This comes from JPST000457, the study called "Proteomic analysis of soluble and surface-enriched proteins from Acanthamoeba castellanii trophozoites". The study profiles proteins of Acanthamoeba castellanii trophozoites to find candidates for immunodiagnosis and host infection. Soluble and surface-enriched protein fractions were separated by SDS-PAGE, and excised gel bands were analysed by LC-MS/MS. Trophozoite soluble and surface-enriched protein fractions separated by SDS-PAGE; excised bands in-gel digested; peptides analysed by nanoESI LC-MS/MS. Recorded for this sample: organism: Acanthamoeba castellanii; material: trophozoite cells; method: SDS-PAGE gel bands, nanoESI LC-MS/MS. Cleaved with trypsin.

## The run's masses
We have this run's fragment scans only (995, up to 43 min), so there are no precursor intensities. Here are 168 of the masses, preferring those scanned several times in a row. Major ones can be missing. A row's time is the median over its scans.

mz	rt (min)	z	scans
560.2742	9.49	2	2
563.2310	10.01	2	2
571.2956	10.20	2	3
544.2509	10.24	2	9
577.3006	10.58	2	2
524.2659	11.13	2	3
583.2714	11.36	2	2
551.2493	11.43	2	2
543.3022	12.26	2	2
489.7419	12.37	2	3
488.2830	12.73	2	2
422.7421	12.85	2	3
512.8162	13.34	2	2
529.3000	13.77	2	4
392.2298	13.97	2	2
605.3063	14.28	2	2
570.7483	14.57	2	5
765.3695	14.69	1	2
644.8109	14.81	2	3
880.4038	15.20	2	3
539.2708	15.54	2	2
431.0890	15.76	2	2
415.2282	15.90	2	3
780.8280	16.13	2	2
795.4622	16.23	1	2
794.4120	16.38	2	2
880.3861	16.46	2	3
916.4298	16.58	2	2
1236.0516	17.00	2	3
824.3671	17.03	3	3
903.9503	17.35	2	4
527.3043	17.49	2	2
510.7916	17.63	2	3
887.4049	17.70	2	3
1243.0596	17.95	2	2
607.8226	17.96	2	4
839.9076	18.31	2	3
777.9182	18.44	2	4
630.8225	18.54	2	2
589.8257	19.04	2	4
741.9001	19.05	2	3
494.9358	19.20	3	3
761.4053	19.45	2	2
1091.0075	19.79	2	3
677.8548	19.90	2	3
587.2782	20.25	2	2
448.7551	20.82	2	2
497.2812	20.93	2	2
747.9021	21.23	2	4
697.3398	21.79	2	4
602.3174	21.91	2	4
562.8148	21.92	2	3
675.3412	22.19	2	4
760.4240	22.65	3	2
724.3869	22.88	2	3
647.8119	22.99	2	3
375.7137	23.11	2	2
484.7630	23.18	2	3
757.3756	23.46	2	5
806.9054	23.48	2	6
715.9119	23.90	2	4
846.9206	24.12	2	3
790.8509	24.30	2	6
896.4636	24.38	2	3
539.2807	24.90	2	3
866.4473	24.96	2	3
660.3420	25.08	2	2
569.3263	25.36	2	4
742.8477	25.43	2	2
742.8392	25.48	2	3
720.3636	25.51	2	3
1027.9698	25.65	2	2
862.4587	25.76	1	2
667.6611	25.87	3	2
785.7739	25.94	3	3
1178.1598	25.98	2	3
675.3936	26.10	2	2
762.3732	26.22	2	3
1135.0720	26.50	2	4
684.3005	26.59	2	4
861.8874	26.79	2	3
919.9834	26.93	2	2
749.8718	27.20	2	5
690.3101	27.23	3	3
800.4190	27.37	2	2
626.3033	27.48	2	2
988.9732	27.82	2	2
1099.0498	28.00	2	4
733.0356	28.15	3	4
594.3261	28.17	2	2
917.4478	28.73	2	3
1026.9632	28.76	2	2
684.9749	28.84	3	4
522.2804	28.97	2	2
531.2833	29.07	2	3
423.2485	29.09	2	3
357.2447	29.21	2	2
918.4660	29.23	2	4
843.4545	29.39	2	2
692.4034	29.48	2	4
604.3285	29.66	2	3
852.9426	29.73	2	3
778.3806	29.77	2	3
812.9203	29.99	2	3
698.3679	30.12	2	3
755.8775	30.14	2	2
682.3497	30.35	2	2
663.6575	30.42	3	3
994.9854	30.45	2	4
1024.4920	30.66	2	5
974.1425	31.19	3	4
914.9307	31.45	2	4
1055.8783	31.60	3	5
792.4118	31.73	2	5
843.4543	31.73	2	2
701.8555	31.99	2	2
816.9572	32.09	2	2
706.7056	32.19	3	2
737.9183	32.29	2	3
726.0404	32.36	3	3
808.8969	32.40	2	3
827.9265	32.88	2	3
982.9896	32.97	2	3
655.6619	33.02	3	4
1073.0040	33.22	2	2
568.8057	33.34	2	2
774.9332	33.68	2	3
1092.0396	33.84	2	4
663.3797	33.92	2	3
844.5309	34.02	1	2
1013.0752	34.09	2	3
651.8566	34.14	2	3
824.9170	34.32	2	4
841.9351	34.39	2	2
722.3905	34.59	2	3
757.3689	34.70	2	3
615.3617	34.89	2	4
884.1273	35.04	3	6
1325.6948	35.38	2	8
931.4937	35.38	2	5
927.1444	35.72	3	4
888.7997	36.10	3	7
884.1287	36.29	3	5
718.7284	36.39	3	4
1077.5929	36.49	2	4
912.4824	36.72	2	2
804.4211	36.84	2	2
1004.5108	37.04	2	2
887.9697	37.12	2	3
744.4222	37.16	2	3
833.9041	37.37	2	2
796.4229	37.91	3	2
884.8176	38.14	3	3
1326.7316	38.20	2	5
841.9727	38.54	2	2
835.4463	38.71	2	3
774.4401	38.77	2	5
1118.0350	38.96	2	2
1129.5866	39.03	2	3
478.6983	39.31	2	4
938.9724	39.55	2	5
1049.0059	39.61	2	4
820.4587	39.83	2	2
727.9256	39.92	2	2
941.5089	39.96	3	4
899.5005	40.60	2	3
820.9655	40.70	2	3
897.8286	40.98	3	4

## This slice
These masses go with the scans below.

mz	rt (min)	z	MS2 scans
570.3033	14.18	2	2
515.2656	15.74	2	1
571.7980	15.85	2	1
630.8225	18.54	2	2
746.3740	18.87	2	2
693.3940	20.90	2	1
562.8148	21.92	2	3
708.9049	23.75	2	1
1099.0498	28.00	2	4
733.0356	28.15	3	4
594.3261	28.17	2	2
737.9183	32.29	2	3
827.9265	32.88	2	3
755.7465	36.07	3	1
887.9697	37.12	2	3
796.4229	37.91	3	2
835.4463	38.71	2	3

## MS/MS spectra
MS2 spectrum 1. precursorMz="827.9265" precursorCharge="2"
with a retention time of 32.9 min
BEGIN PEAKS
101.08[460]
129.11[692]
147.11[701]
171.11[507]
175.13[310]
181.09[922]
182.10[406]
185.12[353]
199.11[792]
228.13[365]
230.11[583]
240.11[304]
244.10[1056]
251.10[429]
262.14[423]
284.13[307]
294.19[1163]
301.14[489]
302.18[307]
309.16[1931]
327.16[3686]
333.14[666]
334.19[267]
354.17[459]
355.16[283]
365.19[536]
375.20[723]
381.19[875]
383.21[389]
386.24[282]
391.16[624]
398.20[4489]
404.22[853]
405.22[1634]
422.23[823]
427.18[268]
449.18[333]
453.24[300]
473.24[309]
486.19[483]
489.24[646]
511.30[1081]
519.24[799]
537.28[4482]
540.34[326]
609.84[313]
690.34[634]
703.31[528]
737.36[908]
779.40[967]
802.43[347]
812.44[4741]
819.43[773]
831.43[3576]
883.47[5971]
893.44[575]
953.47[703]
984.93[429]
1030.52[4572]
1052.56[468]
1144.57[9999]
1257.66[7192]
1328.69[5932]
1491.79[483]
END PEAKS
Sequences that fit:
* PTQALNFAFKDQFK (99%)
Explained peaks:
y9: 1144.57
y10: 1257.66
y7: 883.47
y11: 1328.69
y6: 812.44
y8: 1030.52
b4: 398.20
y4: 537.28
b3: 327.16
b3-18: 309.16
y3-17: 405.22
y13^2+: 779.40
b2: 199.11
parent-17^2+: 819.43
int. LNF: 375.20
y1: 147.11
int. DQF: 391.16
int. TQ: 230.11
a2: 171.11

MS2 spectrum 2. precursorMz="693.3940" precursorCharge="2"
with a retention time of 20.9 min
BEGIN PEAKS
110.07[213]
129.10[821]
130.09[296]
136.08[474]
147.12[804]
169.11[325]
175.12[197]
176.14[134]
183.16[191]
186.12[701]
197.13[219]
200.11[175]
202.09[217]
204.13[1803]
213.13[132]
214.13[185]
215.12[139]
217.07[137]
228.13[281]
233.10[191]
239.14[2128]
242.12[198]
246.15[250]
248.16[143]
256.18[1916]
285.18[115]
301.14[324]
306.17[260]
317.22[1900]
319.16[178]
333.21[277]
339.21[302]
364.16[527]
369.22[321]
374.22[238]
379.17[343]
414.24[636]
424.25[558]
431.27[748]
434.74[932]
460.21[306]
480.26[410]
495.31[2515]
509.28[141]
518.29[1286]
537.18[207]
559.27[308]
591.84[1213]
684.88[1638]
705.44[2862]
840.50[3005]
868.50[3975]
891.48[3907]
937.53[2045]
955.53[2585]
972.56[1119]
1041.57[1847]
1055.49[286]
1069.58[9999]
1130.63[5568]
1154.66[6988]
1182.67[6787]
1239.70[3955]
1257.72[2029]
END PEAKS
Sequences that fit:
* VRPAAPLYSNLGK (99%)
Explained peaks:
b10: 1069.58
b11: 1182.67
y11: 1130.63
b8: 868.50
b12: 1239.70
y8: 891.48
b7: 705.44
b9: 955.53
b5: 495.31
b9-18: 937.53
b2: 256.18
y3: 317.22
y2: 204.13
parent-17^2+: 684.88
y5: 518.29
b11^2+: 591.84
y1-18: 129.10
y1: 147.12
y4: 431.27
y4-17: 414.24
int. NL: 228.13

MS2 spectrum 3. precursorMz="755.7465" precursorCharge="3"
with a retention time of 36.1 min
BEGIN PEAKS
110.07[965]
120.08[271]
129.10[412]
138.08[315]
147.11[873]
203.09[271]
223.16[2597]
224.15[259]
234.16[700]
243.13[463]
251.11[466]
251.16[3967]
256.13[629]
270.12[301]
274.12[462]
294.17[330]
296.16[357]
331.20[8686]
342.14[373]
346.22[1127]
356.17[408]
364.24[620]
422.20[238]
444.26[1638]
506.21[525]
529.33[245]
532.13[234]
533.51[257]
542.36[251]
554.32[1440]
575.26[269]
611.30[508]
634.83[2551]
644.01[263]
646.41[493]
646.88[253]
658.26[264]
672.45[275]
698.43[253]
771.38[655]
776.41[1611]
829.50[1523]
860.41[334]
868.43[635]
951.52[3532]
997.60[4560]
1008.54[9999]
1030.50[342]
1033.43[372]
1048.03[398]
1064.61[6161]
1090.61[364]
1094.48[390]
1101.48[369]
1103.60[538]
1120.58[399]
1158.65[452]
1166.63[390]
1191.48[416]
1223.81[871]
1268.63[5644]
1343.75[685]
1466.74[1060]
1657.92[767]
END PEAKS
Sequences that fit: no confident match

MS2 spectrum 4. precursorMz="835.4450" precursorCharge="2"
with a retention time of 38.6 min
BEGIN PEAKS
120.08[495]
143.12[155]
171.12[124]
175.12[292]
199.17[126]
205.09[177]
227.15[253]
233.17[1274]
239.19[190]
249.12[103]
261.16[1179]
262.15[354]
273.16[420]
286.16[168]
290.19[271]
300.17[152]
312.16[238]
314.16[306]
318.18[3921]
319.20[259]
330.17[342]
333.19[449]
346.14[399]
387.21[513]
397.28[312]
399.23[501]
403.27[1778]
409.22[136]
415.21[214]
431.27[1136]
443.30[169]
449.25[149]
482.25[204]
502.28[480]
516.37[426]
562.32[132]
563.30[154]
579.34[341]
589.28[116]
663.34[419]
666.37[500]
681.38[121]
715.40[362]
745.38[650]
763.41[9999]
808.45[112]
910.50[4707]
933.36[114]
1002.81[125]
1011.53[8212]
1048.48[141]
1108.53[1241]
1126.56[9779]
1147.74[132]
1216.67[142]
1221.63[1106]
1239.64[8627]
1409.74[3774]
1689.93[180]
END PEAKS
Sequences that fit:
* LFGLLDTFPSFVASR (98%)
Explained peaks:
y7: 763.41
y10: 1126.56
y11: 1239.64
y9: 1011.53
y8: 910.50
b3: 318.18
y13: 1409.74
a4: 403.27
a2: 233.17
y10-18: 1108.53
b2: 261.16
b4: 431.27
y11-18: 1221.63
int. GLLD: 399.23
y6: 666.37
y3: 333.19
y2: 262.15
int. LDT: 330.17
a3: 290.19
b3-18: 300.17

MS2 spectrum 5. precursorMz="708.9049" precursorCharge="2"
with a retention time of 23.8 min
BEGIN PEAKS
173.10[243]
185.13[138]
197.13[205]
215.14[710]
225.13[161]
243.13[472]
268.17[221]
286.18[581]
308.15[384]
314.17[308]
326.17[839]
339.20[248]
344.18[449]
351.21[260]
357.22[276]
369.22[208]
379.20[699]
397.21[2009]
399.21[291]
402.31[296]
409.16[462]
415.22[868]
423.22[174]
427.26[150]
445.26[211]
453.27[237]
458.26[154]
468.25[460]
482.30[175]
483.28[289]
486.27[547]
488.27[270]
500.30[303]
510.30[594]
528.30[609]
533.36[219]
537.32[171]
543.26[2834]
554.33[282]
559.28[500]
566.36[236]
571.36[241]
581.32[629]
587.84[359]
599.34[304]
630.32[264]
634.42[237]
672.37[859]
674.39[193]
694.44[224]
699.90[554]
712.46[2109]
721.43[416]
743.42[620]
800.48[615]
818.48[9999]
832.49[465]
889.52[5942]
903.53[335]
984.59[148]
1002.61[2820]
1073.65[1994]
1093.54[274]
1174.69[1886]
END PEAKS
Sequences that fit:
* ELTALAPSTMK(+14.02)IK (80%)
* ELTALAPSTMKIK(+14.02) (5%)
Explained peaks (best match):
y7: 818.48
y8: 889.52
y9: 1002.61
b4-18: 397.21
y10: 1073.65
y11: 1174.69
b4: 415.22
int. PSTMK(+14.02)I: 672.37
b3-18: 326.17
a2: 215.14
b6-18: 581.32
y7-18: 800.48
b5: 528.30
b5-18: 510.30
int. LTA: 286.18
parent-18^2+: 699.90
b2: 243.13
b3: 344.18
y6: 721.43
y11^2+: 587.84
b6: 599.34
y3: 402.31
int. LTA-18: 268.17
y4: 533.36
y8^2+: 445.26
y10^2+: 537.32
b2-18: 225.13
y9-18: 984.59
int. AL: 185.13

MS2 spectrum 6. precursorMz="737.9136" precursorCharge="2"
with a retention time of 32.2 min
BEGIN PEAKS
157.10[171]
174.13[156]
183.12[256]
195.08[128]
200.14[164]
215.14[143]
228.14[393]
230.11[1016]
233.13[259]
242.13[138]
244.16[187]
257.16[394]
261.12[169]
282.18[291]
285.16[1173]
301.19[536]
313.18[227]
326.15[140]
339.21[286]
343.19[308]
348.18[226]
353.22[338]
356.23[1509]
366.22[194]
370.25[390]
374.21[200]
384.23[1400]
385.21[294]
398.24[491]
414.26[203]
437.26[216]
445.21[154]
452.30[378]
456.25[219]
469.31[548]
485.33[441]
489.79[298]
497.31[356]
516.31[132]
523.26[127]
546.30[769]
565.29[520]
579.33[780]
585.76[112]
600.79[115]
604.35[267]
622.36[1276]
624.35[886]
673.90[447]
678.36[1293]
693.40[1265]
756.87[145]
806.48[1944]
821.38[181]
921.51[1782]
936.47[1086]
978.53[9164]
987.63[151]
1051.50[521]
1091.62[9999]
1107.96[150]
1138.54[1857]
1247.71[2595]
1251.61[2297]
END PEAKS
Sequences that fit:
* GAVGVLGDLAHALGPK (99%)
Explained peaks:
y11: 1091.62
y10: 978.53
y13: 1247.71
y8: 806.48
y9: 921.51
y6: 622.36
y7: 693.40
y13^2+: 624.35
y11^2+: 546.30
a6: 469.31
y3: 301.19
y14^2+: 673.90
b6: 497.31
y4: 414.26
y2: 244.16
int. VG: 157.10
a3: 200.14

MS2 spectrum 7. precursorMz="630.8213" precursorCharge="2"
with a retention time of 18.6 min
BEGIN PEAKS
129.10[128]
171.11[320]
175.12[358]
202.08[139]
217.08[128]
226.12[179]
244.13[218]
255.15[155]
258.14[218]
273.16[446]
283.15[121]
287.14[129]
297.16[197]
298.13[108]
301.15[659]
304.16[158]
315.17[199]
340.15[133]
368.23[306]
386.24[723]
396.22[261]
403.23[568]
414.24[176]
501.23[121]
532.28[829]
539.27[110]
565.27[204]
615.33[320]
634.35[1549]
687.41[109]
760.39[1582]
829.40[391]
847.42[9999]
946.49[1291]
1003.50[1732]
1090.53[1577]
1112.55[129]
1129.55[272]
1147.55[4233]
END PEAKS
Sequences that fit:
* IGSGVSEVEVER (99%)
Explained peaks:
y7: 847.42
y11: 1147.55
y9: 1003.50
y6: 760.39
y10: 1090.53
y8: 946.49
y4: 532.28
a5: 386.24
int. GSGV: 301.15
y3: 403.23
y7-18: 829.40
y1: 175.12
b2: 171.11
y11-18: 1129.55
b5-18: 396.22
int. SGV: 244.13
b3: 258.14
y11-18^2+: 565.27
b4-18: 297.16
int. SGV-18: 226.12
b5: 414.24
y2: 304.16
int. SE: 217.08

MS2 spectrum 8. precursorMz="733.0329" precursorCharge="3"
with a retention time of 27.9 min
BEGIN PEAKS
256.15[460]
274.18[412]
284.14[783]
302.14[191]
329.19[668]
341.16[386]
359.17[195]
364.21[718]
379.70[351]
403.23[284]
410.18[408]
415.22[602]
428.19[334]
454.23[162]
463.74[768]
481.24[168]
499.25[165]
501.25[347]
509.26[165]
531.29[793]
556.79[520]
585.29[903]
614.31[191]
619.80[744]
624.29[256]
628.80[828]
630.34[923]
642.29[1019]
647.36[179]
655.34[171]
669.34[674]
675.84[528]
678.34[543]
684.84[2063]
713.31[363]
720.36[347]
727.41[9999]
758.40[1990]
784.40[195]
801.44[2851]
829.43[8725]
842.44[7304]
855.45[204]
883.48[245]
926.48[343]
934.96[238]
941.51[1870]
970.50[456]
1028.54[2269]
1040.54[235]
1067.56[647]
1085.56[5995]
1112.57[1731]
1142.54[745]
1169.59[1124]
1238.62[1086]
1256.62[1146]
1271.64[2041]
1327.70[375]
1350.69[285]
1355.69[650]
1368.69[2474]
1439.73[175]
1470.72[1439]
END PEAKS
Sequences that fit: unknown

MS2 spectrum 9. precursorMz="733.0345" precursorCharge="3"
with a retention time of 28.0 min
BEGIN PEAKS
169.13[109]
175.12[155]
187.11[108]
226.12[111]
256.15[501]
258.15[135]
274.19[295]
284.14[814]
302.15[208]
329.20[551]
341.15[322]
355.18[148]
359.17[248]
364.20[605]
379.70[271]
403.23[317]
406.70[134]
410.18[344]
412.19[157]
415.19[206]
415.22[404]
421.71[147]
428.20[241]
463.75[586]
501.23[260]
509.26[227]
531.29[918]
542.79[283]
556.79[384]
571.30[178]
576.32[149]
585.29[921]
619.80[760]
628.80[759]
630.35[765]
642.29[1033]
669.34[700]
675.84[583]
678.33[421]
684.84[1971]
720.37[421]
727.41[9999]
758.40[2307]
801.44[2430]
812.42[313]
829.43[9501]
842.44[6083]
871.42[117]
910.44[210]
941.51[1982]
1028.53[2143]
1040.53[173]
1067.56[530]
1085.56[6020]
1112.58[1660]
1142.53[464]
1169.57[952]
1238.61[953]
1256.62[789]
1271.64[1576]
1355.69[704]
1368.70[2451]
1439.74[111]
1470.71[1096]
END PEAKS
Sequences that fit: unassigned

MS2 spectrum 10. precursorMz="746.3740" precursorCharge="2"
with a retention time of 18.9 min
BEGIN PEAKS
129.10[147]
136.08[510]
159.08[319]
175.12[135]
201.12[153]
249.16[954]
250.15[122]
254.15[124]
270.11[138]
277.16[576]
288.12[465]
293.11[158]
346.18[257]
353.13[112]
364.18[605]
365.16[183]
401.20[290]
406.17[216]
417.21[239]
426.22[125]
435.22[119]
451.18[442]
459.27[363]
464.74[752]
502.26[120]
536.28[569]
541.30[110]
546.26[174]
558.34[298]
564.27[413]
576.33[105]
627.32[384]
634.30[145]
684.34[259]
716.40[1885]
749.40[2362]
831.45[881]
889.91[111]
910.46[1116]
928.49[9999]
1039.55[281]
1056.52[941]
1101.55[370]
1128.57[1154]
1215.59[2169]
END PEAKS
Sequences that fit:
* YLSAEPN(+0.98)GTVVANR (98%)
Explained peaks:
y9: 928.49
y12: 1215.59
y7: 716.40
y11: 1128.57
y9-18: 910.46
a2: 249.16
y8: 831.45
y9^2+: 464.74
b3: 364.18
b2: 277.16
int. SAE: 288.12
b5: 564.27
y4: 459.27
y5: 558.34
int. LSAE: 401.20
b3-18: 346.18
b4-18: 417.21
b5-18: 546.26
y1: 175.12
b4: 435.22
y5-17: 541.30

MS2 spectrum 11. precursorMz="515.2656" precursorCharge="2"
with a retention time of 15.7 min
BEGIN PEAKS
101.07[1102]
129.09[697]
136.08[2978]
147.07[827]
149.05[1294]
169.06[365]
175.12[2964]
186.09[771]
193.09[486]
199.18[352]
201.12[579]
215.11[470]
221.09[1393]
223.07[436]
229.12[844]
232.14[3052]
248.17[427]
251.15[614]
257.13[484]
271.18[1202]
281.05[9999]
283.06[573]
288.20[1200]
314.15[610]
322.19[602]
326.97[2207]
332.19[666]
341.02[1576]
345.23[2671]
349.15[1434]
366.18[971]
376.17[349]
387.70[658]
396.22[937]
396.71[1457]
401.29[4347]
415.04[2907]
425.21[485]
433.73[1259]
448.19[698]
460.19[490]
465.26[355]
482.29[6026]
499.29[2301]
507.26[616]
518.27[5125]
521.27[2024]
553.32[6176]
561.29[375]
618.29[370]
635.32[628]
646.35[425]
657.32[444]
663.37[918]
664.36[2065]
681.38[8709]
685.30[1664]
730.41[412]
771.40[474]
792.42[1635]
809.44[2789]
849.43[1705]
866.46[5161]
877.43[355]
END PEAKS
Sequences that fit:
* YGQQAHIGR (90%)
Explained peaks:
y6: 681.38
y5: 553.32
y4: 482.29
y8: 866.46
y2: 232.14
imm Y: 136.08
y1: 175.12
y7: 809.44
y3: 345.23
y6-17: 664.36
y8-17: 849.43
b6: 685.30
y7-17: 792.42
y7-17^2+: 396.71
b3: 349.15
y8^2+: 433.73
int. GQ: 186.09
int. HI: 251.15
int. GQQ: 314.15
int. AHI: 322.19
y2-17: 215.11
y4-17: 465.26

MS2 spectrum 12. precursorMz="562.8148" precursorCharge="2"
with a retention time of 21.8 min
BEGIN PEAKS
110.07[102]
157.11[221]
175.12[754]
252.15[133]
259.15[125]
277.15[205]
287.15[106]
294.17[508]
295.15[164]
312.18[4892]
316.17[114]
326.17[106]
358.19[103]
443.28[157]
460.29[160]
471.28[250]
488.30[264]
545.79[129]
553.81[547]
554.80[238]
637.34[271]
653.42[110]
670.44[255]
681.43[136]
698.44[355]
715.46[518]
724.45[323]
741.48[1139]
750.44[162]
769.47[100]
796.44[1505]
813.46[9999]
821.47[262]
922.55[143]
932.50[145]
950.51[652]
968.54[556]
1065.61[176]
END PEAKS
Sequences that fit:
* RFALPLDHR (99%)
Explained peaks:
b7: 813.46
y2: 312.18
b7-17: 796.44
y1: 175.12
b8: 950.51
y8: 968.54
parent-18^2+: 553.81
y2-18: 294.17
b6: 698.44
y5: 637.34
b4: 488.30
y7: 821.47
a6: 670.44
y2-17: 295.15
y6: 750.44
b8-18: 932.50
b2-17: 287.15
b3-17: 358.19
imm H: 110.07

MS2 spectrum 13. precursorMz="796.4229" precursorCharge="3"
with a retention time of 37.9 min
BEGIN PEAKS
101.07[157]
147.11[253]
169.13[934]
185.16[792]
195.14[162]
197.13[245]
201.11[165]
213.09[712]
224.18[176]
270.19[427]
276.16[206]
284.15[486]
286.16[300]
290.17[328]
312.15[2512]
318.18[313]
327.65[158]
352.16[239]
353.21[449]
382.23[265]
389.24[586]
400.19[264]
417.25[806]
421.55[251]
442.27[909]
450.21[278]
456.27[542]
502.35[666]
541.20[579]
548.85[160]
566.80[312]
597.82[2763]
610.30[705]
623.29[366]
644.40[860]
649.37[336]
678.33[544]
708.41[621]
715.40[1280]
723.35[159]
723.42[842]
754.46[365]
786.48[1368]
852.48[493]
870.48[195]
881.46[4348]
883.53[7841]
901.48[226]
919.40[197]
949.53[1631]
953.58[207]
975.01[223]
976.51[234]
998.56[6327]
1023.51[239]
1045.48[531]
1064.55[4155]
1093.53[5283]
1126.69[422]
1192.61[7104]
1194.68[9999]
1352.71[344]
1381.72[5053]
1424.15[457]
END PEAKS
Sequences that fit:
* KLVDMFFPDVPVDPAALAALEK picked at isotope +1 (90%)
Explained peaks:
y12: 1194.68
y9: 883.53
b10: 1192.61
y10: 998.56
b9: 1093.53
b7: 881.46
y20-17^2+: 1064.55
y8: 786.48
y9^2+: 442.27
y6: 644.40
y3: 389.24
y1: 147.11
int. VP: 197.13
y19^2+: 1023.51

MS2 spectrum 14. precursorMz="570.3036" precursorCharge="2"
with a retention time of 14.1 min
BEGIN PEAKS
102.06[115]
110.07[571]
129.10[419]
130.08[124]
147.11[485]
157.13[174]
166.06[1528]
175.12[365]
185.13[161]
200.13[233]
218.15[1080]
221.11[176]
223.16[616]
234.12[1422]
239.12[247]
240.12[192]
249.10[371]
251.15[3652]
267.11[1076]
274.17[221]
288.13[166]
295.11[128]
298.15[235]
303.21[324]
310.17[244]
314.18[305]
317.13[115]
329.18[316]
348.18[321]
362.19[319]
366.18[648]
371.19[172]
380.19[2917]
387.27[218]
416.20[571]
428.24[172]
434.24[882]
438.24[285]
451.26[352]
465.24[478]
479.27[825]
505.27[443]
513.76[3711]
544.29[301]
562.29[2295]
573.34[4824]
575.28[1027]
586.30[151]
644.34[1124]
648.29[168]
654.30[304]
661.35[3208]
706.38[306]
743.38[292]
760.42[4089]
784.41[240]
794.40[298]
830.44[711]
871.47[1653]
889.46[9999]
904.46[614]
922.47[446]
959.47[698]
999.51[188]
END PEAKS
Sequences that fit: unidentified

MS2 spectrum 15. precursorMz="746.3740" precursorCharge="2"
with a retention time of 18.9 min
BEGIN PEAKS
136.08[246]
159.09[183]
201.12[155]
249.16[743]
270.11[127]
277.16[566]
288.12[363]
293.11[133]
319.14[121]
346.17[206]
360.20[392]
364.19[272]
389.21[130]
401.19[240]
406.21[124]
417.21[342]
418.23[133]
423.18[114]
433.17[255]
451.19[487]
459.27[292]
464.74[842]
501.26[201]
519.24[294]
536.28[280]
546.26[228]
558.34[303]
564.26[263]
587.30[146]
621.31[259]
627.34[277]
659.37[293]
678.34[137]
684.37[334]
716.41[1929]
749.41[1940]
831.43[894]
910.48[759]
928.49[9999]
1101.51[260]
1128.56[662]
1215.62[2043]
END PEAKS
The same precursor as scan 10 and at about the same time. Recurring here: scan 10's b5, y4, y5, y7, y8, y9, y9^2+ and y11.
Sequences that fit:
* YLSAEPN(+0.98)GTVVANR (99%)
Explained peaks:
y9: 928.49
y7: 716.41
y8: 831.43
y9^2+: 464.74
y9-18: 910.48
a2: 249.16
y11: 1128.56
b2: 277.16
y3: 360.20
int. SAE: 288.12
b4-18: 417.21
y5: 558.34
y6: 659.37
y4: 459.27
b3: 364.19
b5: 564.26
imm Y: 136.08
b5-18: 546.26
b3-18: 346.17

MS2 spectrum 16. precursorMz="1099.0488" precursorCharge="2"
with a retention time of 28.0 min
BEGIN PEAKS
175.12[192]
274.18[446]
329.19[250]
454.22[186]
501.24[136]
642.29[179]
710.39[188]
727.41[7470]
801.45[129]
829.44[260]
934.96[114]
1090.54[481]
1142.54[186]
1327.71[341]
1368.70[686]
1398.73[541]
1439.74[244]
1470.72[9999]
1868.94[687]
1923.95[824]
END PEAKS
Sequences that fit: no reliable match

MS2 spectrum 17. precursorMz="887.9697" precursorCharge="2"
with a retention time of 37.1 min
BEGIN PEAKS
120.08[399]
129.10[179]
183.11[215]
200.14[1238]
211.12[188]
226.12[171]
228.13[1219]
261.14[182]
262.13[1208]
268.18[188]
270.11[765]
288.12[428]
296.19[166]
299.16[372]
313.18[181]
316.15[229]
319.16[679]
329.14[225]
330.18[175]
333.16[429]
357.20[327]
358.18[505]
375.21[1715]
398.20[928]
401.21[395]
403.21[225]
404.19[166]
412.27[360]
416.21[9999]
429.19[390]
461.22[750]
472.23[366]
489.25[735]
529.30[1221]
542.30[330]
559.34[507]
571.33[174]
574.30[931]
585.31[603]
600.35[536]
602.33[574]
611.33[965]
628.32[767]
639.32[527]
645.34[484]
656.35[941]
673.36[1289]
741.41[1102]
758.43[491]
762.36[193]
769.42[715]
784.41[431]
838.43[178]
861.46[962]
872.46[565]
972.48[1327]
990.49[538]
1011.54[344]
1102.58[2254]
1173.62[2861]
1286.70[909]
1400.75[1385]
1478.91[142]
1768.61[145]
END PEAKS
Sequences that fit: no reliable match

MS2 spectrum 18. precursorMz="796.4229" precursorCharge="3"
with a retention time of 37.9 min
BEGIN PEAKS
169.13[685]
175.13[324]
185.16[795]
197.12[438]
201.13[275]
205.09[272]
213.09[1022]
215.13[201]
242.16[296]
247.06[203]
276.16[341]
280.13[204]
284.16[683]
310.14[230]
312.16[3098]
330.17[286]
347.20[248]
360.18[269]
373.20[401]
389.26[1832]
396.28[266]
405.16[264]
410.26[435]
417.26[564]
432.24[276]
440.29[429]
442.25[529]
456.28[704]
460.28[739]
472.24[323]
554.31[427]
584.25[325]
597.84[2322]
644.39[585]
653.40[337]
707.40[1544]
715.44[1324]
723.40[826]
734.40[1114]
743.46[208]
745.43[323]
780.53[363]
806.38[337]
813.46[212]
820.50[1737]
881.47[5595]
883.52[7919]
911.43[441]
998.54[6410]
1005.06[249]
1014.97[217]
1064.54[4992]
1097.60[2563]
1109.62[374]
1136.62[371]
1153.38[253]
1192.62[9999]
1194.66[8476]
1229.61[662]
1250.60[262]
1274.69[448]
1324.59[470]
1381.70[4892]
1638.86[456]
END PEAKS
Sequences that fit:
* KLVDMFFPDVPVDPAALAALEK picked at isotope +1 (99%)
Explained peaks:
b10: 1192.62
y12: 1194.66
y9: 883.52
y10: 998.54
b7: 881.47
y20-17^2+: 1064.54
int. PDV: 312.16
y11: 1097.60
y12^2+: 597.84
y7: 715.44
b6: 734.40
int. PD: 213.09
y4: 460.28
b4: 456.28
y6: 644.39
y2: 276.16

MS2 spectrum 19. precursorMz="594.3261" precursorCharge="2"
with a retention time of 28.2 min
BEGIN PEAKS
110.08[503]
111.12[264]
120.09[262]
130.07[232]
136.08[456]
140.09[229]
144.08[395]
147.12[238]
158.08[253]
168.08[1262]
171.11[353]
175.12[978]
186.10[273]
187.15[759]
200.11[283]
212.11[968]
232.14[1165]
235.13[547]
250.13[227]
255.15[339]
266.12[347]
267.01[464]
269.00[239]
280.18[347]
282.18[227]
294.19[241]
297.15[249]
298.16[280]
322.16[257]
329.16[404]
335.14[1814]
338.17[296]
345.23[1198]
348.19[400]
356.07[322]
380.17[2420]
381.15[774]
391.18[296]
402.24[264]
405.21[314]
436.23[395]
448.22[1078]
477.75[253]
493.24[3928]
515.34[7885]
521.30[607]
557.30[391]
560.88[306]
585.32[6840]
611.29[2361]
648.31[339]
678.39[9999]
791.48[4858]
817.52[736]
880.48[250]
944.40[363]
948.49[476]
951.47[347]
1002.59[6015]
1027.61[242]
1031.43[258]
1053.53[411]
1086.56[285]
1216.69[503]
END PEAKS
Sequences that fit:
* QGPNLYGLIGR (70%)
Explained peaks:
y6: 678.39
y5: 515.34
parent-18^2+: 585.32
y9: 1002.59
y7: 791.48
b5-17: 493.24
y3: 345.23
y2: 232.14
y1: 175.12
imm Y: 136.08
b3-17: 266.12
a3: 255.15

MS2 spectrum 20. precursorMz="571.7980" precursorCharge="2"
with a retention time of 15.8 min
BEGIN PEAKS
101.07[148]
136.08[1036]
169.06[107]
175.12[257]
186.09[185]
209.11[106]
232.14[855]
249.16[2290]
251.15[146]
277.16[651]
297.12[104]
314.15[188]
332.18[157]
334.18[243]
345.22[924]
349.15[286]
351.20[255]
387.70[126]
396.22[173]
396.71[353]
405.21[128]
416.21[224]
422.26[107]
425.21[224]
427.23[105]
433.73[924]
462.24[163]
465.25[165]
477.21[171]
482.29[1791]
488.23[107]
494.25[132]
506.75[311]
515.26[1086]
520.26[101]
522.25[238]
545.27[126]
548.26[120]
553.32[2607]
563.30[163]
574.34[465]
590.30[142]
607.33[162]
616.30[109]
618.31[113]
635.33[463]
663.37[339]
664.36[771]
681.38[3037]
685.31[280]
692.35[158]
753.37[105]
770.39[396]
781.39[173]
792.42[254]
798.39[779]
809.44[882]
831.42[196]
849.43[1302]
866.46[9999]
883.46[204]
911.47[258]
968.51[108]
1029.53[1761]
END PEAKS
Relative to scan 11, this peptide measures about 113.06 Da heavier. Shared peaks include that scan's y2, y3, y4, y5, y6, y7, y8 and y8^2+.
Sequences that fit:
* LYGQQAHIGR (99%)
Explained peaks:
y8: 866.46
y6: 681.38
y5: 553.32
a2: 249.16
y4: 482.29
y9: 1029.53
y8-17: 849.43
y9^2+: 515.26
imm Y: 136.08
y3: 345.22
y8^2+: 433.73
y7: 809.44
y2: 232.14
b7: 798.39
y6-17: 664.36
b2: 277.16
a7: 770.39
y7-17^2+: 396.71
y9-17^2+: 506.75
int. YGQ: 349.15
b8: 911.47
y1: 175.12
y7-17: 792.42
b3: 334.18
y8-17^2+: 425.21
int. GQ: 186.09
y4-17: 465.25
b4: 462.24
parent-17^2+: 563.30
int. HI: 251.15
b5: 590.30
b9: 968.51
int. AH: 209.11

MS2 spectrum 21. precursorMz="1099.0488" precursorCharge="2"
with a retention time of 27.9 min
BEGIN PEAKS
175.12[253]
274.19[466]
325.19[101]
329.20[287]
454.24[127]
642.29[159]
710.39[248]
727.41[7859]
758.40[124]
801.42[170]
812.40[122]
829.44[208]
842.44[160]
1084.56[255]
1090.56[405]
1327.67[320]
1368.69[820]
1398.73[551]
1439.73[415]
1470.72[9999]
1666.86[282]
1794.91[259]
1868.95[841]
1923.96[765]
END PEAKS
Sequences that fit: no reliable match

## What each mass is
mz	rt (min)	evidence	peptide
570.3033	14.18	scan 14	unassigned
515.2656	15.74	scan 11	YGQQAHIGR
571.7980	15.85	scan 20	LYGQQAHIGR
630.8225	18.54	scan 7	IGSGVSEVEVER
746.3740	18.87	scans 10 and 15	YLSAEPN(+0.98)GTVVANR
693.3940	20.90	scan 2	VRPAAPLYSNLGK
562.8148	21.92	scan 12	RFALPLDHR
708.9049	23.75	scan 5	ELTALAPSTMK(+14.02)IK (site uncertain)
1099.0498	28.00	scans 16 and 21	unassigned
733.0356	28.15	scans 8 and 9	unassigned
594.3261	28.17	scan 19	QGPNLYGLIGR (uncertain)
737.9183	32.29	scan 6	GAVGVLGDLAHALGPK
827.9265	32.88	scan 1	PTQALNFAFKDQFK
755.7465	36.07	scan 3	unassigned
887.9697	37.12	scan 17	unassigned
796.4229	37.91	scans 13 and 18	KLVDMFFPDVPVDPAALAALEK picked at isotope +1
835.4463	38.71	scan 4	LFGLLDTFPSFVASR